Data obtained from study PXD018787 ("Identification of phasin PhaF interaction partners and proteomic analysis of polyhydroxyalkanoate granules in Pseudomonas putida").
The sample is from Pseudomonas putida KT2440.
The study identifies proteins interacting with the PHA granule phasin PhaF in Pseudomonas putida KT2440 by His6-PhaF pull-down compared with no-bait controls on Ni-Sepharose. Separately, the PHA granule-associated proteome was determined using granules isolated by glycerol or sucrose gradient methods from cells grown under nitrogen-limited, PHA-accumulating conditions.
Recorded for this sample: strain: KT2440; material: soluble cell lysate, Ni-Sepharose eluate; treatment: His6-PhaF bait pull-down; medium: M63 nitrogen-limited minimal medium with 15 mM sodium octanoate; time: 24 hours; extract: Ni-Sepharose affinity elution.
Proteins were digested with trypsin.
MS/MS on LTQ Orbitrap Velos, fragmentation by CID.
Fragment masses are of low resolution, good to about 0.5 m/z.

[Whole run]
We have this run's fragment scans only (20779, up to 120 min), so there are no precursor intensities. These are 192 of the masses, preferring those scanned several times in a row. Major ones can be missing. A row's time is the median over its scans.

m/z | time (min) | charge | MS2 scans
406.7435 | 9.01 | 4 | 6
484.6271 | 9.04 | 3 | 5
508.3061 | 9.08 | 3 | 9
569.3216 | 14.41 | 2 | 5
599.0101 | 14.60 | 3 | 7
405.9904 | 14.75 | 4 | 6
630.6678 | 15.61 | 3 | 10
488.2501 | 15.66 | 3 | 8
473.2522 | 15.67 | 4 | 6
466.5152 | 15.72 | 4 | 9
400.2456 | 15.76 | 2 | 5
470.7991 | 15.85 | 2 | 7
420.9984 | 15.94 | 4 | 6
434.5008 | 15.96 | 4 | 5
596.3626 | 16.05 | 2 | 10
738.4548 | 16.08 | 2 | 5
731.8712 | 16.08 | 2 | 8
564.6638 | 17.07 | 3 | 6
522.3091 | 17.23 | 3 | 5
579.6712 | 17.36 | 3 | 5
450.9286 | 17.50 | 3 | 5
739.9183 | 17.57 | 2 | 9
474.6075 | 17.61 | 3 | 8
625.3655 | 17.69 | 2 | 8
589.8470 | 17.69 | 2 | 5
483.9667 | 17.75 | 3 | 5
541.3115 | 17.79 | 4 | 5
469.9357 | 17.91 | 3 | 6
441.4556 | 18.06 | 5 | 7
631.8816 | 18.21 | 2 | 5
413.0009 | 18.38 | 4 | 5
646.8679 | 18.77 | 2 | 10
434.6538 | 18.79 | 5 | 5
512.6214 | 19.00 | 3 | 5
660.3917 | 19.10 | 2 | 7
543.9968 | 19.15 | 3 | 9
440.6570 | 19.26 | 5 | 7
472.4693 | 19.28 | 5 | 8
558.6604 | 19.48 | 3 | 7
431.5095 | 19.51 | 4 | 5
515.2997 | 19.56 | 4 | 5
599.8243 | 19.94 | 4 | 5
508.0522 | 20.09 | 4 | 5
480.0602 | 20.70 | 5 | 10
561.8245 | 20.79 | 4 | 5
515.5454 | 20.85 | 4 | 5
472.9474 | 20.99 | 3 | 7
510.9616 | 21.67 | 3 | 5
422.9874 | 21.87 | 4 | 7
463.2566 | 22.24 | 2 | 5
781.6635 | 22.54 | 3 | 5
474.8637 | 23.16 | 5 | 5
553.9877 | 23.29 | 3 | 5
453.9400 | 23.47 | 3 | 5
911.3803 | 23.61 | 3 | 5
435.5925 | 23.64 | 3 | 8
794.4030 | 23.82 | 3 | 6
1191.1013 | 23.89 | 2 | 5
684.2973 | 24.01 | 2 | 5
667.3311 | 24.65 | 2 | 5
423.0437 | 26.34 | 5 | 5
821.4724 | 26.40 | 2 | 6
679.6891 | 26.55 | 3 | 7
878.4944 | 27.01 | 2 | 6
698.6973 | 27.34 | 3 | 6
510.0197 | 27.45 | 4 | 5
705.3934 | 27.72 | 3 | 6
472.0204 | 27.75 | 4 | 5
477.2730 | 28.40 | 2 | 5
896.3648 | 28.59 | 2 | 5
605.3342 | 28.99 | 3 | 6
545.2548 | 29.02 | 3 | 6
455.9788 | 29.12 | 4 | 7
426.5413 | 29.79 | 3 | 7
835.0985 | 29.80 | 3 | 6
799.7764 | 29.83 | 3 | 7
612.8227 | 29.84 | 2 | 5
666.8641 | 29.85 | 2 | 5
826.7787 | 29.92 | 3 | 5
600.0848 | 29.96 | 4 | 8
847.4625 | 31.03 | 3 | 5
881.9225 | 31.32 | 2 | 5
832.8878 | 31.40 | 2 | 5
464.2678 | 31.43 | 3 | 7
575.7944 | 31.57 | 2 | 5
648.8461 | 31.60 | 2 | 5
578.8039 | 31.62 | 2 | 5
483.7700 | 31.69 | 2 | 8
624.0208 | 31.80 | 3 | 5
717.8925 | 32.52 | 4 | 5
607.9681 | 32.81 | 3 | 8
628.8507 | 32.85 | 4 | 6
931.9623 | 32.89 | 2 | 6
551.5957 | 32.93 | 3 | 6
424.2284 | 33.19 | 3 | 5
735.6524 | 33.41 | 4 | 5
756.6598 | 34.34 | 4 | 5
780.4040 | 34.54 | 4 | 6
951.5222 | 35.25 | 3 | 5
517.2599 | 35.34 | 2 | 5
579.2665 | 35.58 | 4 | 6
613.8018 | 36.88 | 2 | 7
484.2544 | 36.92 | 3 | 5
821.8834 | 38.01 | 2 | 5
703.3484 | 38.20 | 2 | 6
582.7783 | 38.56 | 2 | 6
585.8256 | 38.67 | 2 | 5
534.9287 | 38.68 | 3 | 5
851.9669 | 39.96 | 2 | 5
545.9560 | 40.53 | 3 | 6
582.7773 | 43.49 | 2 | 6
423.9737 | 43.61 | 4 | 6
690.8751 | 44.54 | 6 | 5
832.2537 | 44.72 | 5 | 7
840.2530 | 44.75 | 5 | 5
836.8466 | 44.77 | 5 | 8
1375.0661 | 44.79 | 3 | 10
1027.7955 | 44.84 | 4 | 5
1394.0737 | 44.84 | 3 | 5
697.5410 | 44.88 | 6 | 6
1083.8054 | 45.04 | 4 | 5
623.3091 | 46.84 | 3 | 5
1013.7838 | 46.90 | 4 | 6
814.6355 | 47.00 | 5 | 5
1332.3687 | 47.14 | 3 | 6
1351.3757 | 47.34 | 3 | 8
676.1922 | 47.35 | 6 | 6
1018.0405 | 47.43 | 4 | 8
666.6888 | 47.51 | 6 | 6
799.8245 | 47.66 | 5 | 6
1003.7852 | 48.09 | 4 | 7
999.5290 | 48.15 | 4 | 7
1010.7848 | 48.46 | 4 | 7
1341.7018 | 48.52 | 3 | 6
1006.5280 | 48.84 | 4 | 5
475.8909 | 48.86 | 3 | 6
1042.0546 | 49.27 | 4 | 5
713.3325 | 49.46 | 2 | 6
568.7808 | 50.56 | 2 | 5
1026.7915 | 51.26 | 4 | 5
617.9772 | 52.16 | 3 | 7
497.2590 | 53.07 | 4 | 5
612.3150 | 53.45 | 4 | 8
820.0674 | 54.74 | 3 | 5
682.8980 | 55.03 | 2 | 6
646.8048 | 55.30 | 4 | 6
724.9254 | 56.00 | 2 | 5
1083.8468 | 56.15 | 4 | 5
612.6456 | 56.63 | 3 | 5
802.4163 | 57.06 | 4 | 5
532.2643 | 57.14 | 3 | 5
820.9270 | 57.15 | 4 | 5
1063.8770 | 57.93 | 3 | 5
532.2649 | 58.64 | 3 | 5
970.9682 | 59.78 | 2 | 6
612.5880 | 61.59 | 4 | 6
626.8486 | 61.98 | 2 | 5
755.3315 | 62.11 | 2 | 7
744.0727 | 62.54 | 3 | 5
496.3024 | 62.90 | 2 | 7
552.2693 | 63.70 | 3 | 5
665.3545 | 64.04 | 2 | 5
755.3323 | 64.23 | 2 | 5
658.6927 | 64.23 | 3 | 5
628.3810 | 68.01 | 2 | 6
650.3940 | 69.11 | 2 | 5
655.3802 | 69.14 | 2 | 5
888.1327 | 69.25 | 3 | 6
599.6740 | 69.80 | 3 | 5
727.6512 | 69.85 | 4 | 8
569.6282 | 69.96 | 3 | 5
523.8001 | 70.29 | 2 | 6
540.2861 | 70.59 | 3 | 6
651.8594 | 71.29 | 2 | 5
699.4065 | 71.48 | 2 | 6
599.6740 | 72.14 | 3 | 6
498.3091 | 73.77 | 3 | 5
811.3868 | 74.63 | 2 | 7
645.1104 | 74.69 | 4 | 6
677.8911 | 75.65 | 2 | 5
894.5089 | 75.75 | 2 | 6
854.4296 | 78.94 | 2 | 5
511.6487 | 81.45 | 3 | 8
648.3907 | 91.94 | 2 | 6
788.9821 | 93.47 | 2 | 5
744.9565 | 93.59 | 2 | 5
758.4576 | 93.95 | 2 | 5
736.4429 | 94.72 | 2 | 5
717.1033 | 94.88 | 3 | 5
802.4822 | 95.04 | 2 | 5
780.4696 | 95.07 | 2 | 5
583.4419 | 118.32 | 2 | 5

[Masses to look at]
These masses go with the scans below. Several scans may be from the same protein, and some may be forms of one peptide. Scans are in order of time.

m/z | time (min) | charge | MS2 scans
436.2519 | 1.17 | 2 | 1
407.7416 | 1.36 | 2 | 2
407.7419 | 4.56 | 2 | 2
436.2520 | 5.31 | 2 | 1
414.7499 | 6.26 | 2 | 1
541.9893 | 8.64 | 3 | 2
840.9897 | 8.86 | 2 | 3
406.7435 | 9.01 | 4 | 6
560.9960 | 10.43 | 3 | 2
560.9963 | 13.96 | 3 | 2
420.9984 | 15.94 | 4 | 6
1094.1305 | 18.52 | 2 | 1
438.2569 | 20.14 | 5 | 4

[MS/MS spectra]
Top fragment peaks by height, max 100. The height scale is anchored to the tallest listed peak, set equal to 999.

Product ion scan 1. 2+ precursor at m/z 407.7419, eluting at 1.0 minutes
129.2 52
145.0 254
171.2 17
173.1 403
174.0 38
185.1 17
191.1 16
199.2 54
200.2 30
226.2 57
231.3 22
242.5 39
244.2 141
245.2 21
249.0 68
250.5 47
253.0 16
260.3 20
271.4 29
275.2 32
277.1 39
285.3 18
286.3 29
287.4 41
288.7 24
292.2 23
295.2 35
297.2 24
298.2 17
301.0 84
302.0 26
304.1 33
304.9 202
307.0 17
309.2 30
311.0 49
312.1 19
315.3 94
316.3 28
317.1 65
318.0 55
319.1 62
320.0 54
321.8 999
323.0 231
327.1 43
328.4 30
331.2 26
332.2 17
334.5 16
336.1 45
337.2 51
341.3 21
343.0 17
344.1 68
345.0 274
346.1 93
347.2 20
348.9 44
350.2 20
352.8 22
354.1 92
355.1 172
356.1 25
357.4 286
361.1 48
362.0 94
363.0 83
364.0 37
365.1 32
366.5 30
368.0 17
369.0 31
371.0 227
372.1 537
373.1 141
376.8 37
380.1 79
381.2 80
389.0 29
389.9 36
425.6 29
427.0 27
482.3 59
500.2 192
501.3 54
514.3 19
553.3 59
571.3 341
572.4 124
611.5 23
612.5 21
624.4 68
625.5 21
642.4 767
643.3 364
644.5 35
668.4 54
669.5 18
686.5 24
Peptide matches:
* TAAAKPAGK (confidence 99%)
Source protein: Polyhydroxyalkanoate granule-associated protein GA2 (PP_5007, Q88D21)
Peak assignments: 321.8 [y7++], 642.4 [y7], 372.1 [y4], 173.1 [b2], 643.3 [y7 M+1], 571.3 [y6], 357.4 [y8++], 145.0 [a2], 500.2 [y5], 244.2 [b3], 373.1 [y4 M+1], 572.4 [y6 M+1], 668.4 [b8], 501.3 [y5 M+1], 275.2 [y3], 297.2 [b4-H2O], 669.5 [b8 M+1]

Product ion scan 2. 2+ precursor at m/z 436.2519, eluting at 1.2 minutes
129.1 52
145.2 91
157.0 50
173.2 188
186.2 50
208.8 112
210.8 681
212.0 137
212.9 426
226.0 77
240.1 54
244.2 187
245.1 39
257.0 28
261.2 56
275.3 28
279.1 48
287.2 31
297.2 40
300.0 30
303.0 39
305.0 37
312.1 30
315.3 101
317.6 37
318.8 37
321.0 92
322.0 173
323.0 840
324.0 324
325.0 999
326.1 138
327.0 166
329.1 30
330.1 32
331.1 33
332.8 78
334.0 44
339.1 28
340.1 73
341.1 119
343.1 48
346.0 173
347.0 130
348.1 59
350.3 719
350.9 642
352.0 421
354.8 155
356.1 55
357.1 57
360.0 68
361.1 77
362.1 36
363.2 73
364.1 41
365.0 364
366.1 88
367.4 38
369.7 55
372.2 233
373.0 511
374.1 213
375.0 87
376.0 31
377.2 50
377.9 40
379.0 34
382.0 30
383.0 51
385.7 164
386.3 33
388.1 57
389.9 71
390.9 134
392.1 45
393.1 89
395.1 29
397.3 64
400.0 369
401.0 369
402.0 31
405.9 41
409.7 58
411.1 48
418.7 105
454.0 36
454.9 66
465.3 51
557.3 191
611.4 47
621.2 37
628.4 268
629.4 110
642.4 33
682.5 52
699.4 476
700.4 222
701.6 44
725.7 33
Relative to scan 1, the neutral mass is about 57.02 Da heavier. Shared peaks include scan 1's b2, b3, y3 and y4. Shifted by that mass, divided by the ion's charge: that scan's y5 to 557.3, y6 to 628.4, y7 to 699.4, y7++ to 350.3, y8++ to 385.7.
Peptide matches:
* TAAAK(+57.02)PAGK (confidence 90%)
Source protein: Polyhydroxyalkanoate granule-associated protein GA2 (PP_5007, Q88D21)
Peak assignments: 350.3 [y7++], 699.4 [y7], 628.4 [y6], 372.2 [y4], 700.4 [y7 M+1], 557.3 [y5], 173.2 [b2], 244.2 [b3], 385.7 [y8++], 629.4 [y6 M+1], 315.3 [b4], 145.2 [a2], 682.5 [y7-NH3], 186.2 [y2-H2O], 611.4 [y6-NH3], 297.2 [b4-H2O], 275.3 [y3]

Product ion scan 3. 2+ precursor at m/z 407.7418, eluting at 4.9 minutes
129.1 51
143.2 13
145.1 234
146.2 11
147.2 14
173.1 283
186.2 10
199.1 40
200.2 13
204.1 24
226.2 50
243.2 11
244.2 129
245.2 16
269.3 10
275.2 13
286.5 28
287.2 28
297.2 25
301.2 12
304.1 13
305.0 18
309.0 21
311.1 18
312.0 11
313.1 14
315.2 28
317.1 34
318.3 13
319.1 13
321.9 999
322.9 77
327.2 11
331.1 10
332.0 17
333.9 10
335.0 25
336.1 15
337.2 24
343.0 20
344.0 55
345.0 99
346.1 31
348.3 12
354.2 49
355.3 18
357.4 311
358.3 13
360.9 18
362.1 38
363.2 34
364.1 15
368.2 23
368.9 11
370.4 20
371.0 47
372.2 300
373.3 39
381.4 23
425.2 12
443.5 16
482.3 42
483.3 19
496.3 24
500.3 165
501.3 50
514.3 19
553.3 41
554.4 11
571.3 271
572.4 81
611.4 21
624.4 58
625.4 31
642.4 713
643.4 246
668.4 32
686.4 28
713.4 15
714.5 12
Same precursor as scan 1, but 4 min later. Recurring here: that scan's b3, b8, y4, y5, y6, y7, y7++ and y8++.
Peptide matches:
* TAAAKPAGK (confidence 99%)
Source protein: Polyhydroxyalkanoate granule-associated protein GA2 (PP_5007, Q88D21)
Peak assignments: 321.9 [y7++], 642.4 [y7], 357.4 [y8++], 372.2 [y4], 173.1 [b2], 571.3 [y6], 643.4 [y7 M+1], 145.1 [a2], 500.3 [y5], 244.2 [b3], 572.4 [y6 M+1], 129.1 [y1-H2O], 226.2 [b3-H2O], 501.3 [y5 M+1], 354.2 [y4-H2O], 482.3 [y5-H2O], 553.3 [y6-H2O], 373.3 [y4 M+1], 668.4 [b8], 315.2 [b4], 287.2 [a4], 297.2 [b4-H2O], 204.1 [y2], 611.4 [b7]

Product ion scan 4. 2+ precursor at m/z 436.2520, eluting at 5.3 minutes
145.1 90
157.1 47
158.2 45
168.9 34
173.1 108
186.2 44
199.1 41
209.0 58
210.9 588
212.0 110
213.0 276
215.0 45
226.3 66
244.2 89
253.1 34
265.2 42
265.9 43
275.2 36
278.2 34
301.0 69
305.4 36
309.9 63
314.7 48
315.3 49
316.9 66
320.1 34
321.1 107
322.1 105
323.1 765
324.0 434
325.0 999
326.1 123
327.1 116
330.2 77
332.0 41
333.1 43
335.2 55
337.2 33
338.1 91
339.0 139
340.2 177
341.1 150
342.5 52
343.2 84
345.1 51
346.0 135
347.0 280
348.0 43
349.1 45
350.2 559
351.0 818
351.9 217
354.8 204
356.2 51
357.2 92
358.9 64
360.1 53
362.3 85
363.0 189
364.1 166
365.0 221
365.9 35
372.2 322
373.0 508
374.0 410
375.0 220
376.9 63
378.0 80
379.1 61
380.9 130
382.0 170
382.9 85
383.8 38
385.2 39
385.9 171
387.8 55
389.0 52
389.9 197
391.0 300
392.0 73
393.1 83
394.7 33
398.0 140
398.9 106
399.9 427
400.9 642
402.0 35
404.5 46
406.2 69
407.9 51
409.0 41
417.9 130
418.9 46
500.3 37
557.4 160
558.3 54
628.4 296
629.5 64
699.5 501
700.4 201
Same precursor as scan 2, but 4 min later. Recurring here: scan 2's b3, y3, y4, y5, y6, y7, y7++ and y8++.
Peptide matches:
* TAAAK(+57.02)PAGK (confidence 90%)
Source protein: Polyhydroxyalkanoate granule-associated protein GA2 (PP_5007, Q88D21)
Peak assignments: 350.2 [y7++], 699.5 [y7], 372.2 [y4], 628.4 [y6], 700.4 [y7 M+1], 385.9 [y8++], 557.4 [y5], 173.1 [b2], 145.1 [a2], 244.2 [b3], 629.5 [y6 M+1], 558.3 [y5 M+1], 500.3 [b5], 275.2 [y3]

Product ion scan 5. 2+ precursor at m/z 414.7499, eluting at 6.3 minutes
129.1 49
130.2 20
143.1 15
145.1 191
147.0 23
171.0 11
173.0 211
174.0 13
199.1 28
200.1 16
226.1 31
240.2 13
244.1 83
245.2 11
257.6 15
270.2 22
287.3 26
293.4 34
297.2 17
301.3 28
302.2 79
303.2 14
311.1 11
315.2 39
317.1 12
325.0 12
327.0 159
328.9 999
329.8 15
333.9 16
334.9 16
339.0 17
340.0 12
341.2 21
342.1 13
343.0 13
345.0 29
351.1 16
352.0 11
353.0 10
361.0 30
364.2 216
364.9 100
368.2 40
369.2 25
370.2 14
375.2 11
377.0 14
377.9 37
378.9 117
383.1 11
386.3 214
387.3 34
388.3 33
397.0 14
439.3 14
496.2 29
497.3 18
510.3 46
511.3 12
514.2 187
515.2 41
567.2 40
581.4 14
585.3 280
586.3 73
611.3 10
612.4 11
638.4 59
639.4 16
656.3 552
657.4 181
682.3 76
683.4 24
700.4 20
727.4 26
Peptide matches:
* TAAAKPAAK (confidence 99%)
Source protein: Polyhydroxyalkanoate granule-associated protein GA2 (PP_5007, Q88D21)
Peak assignments: 328.9 [y7++], 656.3 [y7], 585.3 [y6], 364.2 [y8++], 386.3 [y4], 173.0 [b2], 145.1 [a2], 514.2 [y5], 657.4 [y7 M+1], 244.1 [b3], 682.3 [b8], 586.3 [y6 M+1], 129.1 [y1-H2O], 515.2 [y5 M+1], 315.2 [b4], 387.3 [y4 M+1], 226.1 [b3-H2O], 496.2 [y5-H2O], 727.4 [y8], 683.4 [b8 M+1], 147.0 [y1]

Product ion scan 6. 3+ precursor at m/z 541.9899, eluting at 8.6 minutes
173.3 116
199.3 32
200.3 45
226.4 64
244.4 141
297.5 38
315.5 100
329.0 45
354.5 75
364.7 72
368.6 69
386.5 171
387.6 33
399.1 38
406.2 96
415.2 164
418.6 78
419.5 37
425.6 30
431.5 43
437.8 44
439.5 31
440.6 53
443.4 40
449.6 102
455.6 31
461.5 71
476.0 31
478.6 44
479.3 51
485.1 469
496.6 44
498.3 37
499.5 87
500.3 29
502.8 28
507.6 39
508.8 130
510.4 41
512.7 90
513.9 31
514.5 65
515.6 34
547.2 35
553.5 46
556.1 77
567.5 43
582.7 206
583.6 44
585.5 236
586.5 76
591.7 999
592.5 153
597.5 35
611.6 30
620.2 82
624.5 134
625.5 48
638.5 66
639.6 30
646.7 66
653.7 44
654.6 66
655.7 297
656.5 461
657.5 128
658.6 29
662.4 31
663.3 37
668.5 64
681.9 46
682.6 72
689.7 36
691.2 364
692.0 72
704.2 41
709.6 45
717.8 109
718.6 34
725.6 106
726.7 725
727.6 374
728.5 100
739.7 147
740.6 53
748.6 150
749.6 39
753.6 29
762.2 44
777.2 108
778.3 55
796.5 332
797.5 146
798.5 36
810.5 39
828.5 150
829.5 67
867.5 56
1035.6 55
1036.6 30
Compared with scan 4, the neutral mass is about 752.46 Da heavier. Shared peaks include scan 4's b2 and b3. Moved by the same mass, divided by the ion's charge: scan 4's y7++ to 726.7 (y16++ here).
Peptide matches:
* TAAAKPAGKTAAAKPAAK (confidence 99%)
Source protein: Polyhydroxyalkanoate granule-associated protein GA2 (PP_5007, Q88D21)
Peak assignments: 591.7 [y13++], 726.7 [y16++], 485.1 [b11++], 656.5 [y7], 691.2 [y15++], 796.5 [b9], 655.7 [y14++], 585.5 [y6], 386.5 [y4], 415.2 [y9++], 828.5 [y9], 739.7 [b17++], 797.5 [b9 M+1], 244.4 [b3], 508.8 [y17+++], 657.5 [y7 M+1], 173.3 [b2], 717.8 [y16-H2O++], 449.6 [b10++], 315.5 [b4], 620.2 [b14++], 586.5 [y6 M+1], 829.5 [y9 M+1], 514.5 [y5], 443.4 [b5], 387.6 [y4 M+1]

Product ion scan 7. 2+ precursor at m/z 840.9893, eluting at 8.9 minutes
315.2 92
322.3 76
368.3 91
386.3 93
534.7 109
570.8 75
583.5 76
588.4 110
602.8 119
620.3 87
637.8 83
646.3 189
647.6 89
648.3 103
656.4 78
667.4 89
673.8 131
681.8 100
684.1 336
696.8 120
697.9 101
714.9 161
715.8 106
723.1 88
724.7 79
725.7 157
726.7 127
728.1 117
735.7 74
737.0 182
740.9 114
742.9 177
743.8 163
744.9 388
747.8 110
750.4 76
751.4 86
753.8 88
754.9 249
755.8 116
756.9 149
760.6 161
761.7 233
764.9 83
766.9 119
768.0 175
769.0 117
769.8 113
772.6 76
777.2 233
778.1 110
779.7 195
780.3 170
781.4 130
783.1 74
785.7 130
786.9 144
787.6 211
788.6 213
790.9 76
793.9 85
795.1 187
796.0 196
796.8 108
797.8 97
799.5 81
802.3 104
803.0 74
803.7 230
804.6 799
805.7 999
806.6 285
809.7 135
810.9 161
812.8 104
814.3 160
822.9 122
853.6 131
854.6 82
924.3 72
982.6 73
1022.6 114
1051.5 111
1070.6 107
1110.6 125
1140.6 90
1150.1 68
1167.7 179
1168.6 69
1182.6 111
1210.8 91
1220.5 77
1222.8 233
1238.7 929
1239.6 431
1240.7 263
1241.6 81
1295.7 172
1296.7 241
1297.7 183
Relative to scan 6, the neutral mass is about 57.02 Da heavier. Recurring here: scan 6's b4, y4 and y7. Moved by the same mass, divided by the ion's charge: that scan's b9 to 853.6, y14++ to 684.1.
Peptide matches:
* TAAAKPAGK(+57.02)TAAAKPAAK (confidence 60%)
* TAAAKPAGKTAAAK(+57.02)PAAK (confidence 5%)
These differ only in where the modification sits.
Source protein: Polyhydroxyalkanoate granule-associated protein GA2 (PP_5007, Q88D21), if the peptide is right
Peak assignments for the leading candidate: 1238.7 [y13], 1239.6 [y13 M+1], 684.1 [y14++], 1167.7 [b13], 1295.7 [b14], 853.6 [b9], 1070.6 [y11], 386.3 [y4], 315.2 [b4], 368.3 [y4-H2O], 854.6 [b9 M+1], 656.4 [y7], 790.9 [y17++], 583.5 [a7], 1168.6 [b13 M+1]

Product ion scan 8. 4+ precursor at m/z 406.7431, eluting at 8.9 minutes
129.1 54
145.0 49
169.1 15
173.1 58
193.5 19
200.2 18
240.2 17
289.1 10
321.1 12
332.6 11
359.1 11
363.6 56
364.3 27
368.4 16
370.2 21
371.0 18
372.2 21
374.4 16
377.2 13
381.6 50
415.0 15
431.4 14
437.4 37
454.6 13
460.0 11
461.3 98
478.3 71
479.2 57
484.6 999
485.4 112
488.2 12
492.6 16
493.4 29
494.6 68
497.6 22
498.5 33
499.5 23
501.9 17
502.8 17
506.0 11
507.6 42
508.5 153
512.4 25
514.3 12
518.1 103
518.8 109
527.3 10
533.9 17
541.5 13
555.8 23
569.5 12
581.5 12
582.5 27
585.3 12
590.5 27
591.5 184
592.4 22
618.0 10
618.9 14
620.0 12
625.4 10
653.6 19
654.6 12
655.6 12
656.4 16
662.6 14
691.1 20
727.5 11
Same neutral mass as scan 6, at another charge and at about the same time. Recurring here: that scan's b2, y13++ and y17+++.
Peptide matches:
* TAAAKPAGKTAAAKPAAK (confidence 99%)
Source protein: Polyhydroxyalkanoate granule-associated protein GA2 (PP_5007, Q88D21)
Peak assignments: 484.6 [b11++ or y16+++], 591.5 [y13++], 508.5 [y17+++], 461.3 [y15+++], 173.1 [b2], 129.1 [y1-H2O], 507.6 [y11++], 555.8 [b13++]

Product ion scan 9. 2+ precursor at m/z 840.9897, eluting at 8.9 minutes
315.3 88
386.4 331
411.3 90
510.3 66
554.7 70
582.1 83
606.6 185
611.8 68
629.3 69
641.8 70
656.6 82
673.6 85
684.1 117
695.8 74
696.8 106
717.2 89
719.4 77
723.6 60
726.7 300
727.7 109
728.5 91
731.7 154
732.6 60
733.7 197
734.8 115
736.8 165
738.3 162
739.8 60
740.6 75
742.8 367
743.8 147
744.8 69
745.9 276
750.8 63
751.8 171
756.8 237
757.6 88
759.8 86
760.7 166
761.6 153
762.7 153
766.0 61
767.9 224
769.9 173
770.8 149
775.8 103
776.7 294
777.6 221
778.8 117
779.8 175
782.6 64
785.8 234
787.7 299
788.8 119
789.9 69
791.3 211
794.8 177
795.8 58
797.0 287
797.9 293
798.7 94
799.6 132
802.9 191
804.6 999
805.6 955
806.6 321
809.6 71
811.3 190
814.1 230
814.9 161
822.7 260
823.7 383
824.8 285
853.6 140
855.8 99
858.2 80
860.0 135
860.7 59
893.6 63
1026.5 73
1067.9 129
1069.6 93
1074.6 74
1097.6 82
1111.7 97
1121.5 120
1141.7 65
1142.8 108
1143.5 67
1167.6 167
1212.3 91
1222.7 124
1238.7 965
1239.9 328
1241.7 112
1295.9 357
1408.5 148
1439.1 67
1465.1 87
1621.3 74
Against scan 6, this peptide measures about 57.02 Da heavier. Recurring here: that scan's b4, y4 and y7. Shifted by that mass, divided by the ion's charge: scan 6's b9 to 853.6, y14++ to 684.1, y15++ to 719.4.
Peptide matches:
* TAAAKPAGK(+57.02)TAAAKPAAK (confidence 70%)
Source protein: Polyhydroxyalkanoate granule-associated protein GA2 (PP_5007, Q88D21), if the peptide is right
Peak assignments: 1238.7 [y13], 1295.9 [b14], 386.4 [y4], 1239.9 [y13 M+1], 1167.6 [b13], 853.6 [b9], 684.1 [y14++], 315.3 [b4], 656.6 [y7], 719.4 [y15++], 1141.7 [y12]

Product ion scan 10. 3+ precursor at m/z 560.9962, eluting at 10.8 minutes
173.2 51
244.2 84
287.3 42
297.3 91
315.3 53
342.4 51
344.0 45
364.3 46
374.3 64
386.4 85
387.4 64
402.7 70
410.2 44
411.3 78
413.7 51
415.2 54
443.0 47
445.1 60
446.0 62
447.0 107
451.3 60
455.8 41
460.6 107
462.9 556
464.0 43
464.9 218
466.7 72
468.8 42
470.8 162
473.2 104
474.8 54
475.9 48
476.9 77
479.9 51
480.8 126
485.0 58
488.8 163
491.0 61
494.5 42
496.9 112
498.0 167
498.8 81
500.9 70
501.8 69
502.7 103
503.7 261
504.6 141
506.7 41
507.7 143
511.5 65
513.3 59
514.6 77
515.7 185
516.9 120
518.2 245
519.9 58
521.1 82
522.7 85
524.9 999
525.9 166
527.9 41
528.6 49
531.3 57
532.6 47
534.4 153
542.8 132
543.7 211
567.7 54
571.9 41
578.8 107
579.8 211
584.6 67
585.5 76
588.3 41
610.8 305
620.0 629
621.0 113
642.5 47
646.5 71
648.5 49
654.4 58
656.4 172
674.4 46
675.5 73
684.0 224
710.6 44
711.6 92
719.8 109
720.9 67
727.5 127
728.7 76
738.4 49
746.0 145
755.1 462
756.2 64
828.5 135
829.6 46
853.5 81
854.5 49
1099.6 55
Compared with scan 6, this peptide measures about 57.02 Da heavier. The peaks in common include that scan's b2, b3, b4, y4, y6, y7 and y9. Shifted by that mass, divided by the ion's charge: scan 6's b9 to 853.5, b11++ to 513.3, b14++ to 648.5, y13++ to 620.0, y14++ to 684.0.
Peptide matches:
* TAAAKPAGK(+57.02)TAAAKPAAK (confidence 55%)
* TAAAK(+57.02)PAGKTAAAKPAAK (confidence 10%)
These differ only in where the modification sits.
Source protein: Polyhydroxyalkanoate granule-associated protein GA2 (PP_5007, Q88D21), if the peptide is right
Peak assignments for the leading candidate: 620.0 [y13++], 755.1 [y16++], 610.8 [y13-H2O++], 684.0 [y14++], 656.4 [y7], 488.8 [b16+++], 507.7 [y10++], 828.5 [y9], 727.5 [y8], 719.8 [y15++], 297.3 [b4-H2O or b7-H2O++], 386.4 [y4], 244.2 [b3], 853.5 [b9], 585.5 [y6], 728.7 [y8 M+1], 513.3 [b11++], 315.3 [b4], 173.2 [b2], 854.5 [b9 M+1], 648.5 [b14++], 829.6 [y9 M+1]

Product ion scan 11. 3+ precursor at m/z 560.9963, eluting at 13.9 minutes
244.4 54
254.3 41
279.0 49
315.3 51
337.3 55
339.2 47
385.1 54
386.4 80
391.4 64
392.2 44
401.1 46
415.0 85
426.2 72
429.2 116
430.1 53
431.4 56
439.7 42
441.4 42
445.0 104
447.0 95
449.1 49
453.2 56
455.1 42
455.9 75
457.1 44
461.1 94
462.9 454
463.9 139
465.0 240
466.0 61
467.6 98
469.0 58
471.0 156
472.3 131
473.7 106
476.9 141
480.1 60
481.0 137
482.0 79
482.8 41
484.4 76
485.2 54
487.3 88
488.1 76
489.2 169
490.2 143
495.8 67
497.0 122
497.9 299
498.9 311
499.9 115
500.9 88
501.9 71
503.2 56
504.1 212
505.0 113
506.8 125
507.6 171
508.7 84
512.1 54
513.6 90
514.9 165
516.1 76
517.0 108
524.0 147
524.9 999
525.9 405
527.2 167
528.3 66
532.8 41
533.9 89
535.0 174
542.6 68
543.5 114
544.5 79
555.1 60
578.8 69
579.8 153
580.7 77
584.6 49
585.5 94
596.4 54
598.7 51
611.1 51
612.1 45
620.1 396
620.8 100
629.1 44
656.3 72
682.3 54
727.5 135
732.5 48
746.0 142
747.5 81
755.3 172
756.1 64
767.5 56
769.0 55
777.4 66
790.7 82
Relative to scan 6, the neutral mass is about 57.02 Da heavier. The peaks in common include that scan's b4, y6, y7 and y9++. Shifted by that mass, divided by the ion's charge: that scan's b11++ to 513.6, y13++ to 620.1, y16++ to 755.3.
Peptide matches:
* TAAAKPAGK(+57.02)TAAAKPAAK (confidence 60%)
* TAAAK(+57.02)PAGKTAAAKPAAK (confidence 10%)
These differ only in where the modification sits.
Source protein: Polyhydroxyalkanoate granule-associated protein GA2 (PP_5007, Q88D21), if the peptide is right
Peak assignments for the leading candidate: 620.1 [y13++], 755.3 [y16++], 507.6 [y10++], 727.5 [y8], 585.5 [y6], 513.6 [b11++], 415.0 [y9++], 790.7 [y17++], 656.3 [y7], 315.3 [b4]

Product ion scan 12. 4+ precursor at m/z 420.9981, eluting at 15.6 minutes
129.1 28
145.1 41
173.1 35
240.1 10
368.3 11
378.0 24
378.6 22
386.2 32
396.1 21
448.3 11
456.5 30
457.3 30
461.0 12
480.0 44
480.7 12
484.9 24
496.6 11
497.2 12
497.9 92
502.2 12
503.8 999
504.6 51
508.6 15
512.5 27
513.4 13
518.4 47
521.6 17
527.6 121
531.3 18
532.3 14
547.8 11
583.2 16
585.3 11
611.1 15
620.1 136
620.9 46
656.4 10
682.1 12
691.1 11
Against scan 6, this peptide measures about 57.02 Da heavier. Shared peaks include that scan's b2 and y4. Shifted by that mass, divided by the ion's charge: scan 6's y13++ to 620.1.
Peptide matches:
* TAAAKPAGK(+57.02)TAAAKPAAK (confidence 50%)
* TAAAK(+57.02)PAGKTAAAKPAAK (confidence 10%)
* (+57.02)-TAAAKPAGKTAAAKPAAK (confidence 10%)
These differ only in where the modification sits.
Source protein: Polyhydroxyalkanoate granule-associated protein GA2 (PP_5007, Q88D21), if the peptide is right
Peak assignments for the leading candidate: 503.8 [y16+++], 620.1 [y13++], 527.6 [y17+++ or y11-NH3++], 497.9 [y16-H2O+++], 480.0 [y15+++], 173.1 [b2], 386.2 [y4], 456.5 [y14+++], 129.1 [y1-H2O]

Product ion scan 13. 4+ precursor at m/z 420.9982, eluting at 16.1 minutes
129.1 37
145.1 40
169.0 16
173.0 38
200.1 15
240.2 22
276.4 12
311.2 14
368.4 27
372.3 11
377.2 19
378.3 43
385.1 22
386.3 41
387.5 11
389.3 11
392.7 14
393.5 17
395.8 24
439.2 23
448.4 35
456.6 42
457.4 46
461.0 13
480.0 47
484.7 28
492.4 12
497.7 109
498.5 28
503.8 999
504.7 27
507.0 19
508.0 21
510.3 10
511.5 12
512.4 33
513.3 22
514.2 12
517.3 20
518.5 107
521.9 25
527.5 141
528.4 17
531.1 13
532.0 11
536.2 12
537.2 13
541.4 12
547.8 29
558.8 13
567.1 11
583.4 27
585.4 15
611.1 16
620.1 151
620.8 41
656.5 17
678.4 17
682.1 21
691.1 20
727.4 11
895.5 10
Against scan 6, the neutral mass is about 57.02 Da heavier. Recurring here: that scan's b2 and y4. Moved by the same mass, divided by the ion's charge: scan 6's y13++ to 620.1.
Peptide matches:
* TAAAKPAGK(+57.02)TAAAKPAAK (confidence 60%)
* (+57.02)-TAAAKPAGKTAAAKPAAK (confidence 20%)
These differ only in where the modification sits.
Source protein: Polyhydroxyalkanoate granule-associated protein GA2 (PP_5007, Q88D21), if the peptide is right
Peak assignments for the leading candidate: 503.8 [y16+++], 620.1 [y13++], 527.5 [y17+++ or y11-NH3++], 497.7 [y16-H2O+++], 386.3 [y4], 173.0 [b2], 129.1 [y1-H2O], 583.4 [a7]

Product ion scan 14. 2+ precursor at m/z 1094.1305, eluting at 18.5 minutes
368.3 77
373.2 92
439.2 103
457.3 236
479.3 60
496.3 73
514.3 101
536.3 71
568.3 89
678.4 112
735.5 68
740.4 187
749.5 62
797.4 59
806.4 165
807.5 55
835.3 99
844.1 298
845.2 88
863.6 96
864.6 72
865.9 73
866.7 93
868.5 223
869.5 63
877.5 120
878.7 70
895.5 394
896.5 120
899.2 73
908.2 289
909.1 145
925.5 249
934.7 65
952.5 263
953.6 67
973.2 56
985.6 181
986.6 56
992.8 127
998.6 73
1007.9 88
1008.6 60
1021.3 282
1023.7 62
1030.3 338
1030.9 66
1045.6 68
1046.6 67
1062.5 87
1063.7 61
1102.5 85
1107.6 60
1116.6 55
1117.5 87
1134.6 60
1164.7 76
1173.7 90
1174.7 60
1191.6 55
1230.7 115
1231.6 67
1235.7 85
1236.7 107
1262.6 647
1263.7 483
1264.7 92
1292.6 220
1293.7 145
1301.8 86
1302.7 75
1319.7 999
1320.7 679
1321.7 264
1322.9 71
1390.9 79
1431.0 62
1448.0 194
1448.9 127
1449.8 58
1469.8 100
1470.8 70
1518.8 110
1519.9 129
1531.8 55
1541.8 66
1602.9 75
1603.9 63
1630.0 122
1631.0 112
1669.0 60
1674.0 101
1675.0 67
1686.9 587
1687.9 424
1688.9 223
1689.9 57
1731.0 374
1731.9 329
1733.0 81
Peptide matches:
* TAAEKPAAKPAAK(+57.02)PAAAKPAAAK (confidence 70%)
Source protein: Polyhydroxyalkanoate granule-associated protein GA2 (PP_5007, Q88D21), if the peptide is right
Peak assignments: 1319.7 [y14], 1320.7 [y14 M+1], 1686.9 [y18], 1687.9 [y18 M+1], 895.5 [y10], 1731.0 [b18], 1731.9 [b18 M+1], 844.1 [y18++], 908.2 [y19++], 1021.3 [b22++], 457.3 [y5], 868.5 [b9], 1292.6 [b13], 1448.0 [y15], 740.4 [b8], 985.6 [b21++], 1293.7 [b13 M+1], 1519.9 [y16 M+1], 1448.9 [y15 M+1], 877.5 [y10-H2O], 896.5 [y10 M+1], 1518.8 [y16], 439.2 [y5-H2O], 373.2 [b4], 568.3 [y6-NH3], 1602.9 [b17], 869.5 [b9 M+1], 1603.9 [b17 M+1], 1431.0 [y15-NH3], 1134.6 [y12-NH3], 1669.0 [y18-H2O], 1107.6 [b12], 1531.8 [b16]

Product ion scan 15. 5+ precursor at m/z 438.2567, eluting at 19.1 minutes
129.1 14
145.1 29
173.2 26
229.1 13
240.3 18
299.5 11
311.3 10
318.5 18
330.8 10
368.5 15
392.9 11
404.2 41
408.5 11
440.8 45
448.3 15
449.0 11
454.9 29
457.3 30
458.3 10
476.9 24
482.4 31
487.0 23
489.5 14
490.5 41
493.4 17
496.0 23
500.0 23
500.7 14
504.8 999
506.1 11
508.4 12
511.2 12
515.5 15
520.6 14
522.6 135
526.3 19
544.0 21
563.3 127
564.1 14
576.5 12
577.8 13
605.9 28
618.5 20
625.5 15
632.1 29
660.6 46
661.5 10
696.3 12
Peptide matches:
* TAAEKPAAKPAAKPAAAK(+57.02)PAAAK (confidence 55%)
* TAAEKPAAKPAAK(+57.02)PAAAKPAAAK (confidence 10%)
These differ only in where the modification sits.
Source protein: Polyhydroxyalkanoate granule-associated protein GA2 (PP_5007, Q88D21), if the peptide is right
Peak assignments for the leading candidate: 563.3 [y18+++], 660.6 [y14++], 440.8 [y14+++], 457.3 [y5], 605.9 [y19+++], 173.2 [b2], 476.9 [y10++], 458.3 [y5 M+1]

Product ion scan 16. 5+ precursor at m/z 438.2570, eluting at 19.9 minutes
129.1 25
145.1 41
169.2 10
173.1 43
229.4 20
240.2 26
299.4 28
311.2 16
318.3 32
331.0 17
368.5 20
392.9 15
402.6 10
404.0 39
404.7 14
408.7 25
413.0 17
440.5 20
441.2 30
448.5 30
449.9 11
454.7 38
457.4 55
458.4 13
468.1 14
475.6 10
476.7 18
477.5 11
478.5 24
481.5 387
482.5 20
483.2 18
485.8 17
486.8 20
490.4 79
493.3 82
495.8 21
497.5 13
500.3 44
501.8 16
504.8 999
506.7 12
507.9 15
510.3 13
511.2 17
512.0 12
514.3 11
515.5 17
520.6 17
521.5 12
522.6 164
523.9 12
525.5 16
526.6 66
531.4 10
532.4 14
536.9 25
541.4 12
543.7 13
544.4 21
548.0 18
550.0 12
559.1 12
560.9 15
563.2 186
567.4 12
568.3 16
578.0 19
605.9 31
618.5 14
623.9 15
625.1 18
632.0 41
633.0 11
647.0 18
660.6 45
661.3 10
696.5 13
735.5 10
Peptide matches: not identified

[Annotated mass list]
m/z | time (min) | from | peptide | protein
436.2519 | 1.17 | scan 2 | TAAAK(+57.02)PAGK | Polyhydroxyalkanoate granule-associated protein GA2 (Q88D21)
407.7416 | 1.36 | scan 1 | TAAAKPAGK | Polyhydroxyalkanoate granule-associated protein GA2 (Q88D21)
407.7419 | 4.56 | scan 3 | TAAAKPAGK | Polyhydroxyalkanoate granule-associated protein GA2 (Q88D21)
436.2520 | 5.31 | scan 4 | TAAAK(+57.02)PAGK | Polyhydroxyalkanoate granule-associated protein GA2 (Q88D21)
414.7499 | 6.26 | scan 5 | TAAAKPAAK | Polyhydroxyalkanoate granule-associated protein GA2 (Q88D21)
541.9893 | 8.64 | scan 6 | TAAAKPAGKTAAAKPAAK | Polyhydroxyalkanoate granule-associated protein GA2 (Q88D21)
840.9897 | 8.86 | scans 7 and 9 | TAAAKPAGK(+57.02)TAAAKPAAK (uncertain) | Polyhydroxyalkanoate granule-associated protein GA2 (Q88D21), if the peptide is right
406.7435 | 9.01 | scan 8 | TAAAKPAGKTAAAKPAAK | Polyhydroxyalkanoate granule-associated protein GA2 (Q88D21)
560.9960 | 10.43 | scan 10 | TAAAKPAGK(+57.02)TAAAKPAAK (uncertain) | Polyhydroxyalkanoate granule-associated protein GA2 (Q88D21), if the peptide is right
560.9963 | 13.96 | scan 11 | TAAAKPAGK(+57.02)TAAAKPAAK (uncertain) | Polyhydroxyalkanoate granule-associated protein GA2 (Q88D21), if the peptide is right
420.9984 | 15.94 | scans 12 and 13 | TAAAKPAGK(+57.02)TAAAKPAAK (uncertain) | Polyhydroxyalkanoate granule-associated protein GA2 (Q88D21), if the peptide is right
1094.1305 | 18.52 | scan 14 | TAAEKPAAKPAAK(+57.02)PAAAKPAAAK (uncertain) | Polyhydroxyalkanoate granule-associated protein GA2 (Q88D21), if the peptide is right
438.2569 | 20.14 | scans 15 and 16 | TAAEKPAAKPAAKPAAAK(+57.02)PAAAK (uncertain) | Polyhydroxyalkanoate granule-associated protein GA2 (Q88D21), if the peptide is right

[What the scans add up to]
- Scans 1, 2, 3, 4, 5, 6 and 8: 3 peptides of Polyhydroxyalkanoate granule-associated protein GA2 (PP_5007, Q88D21). These scans cover residues 169-186 of its 261 residues. Scans 7, 9, 10, 11, 12, 13, 14 and 15 may belong here too.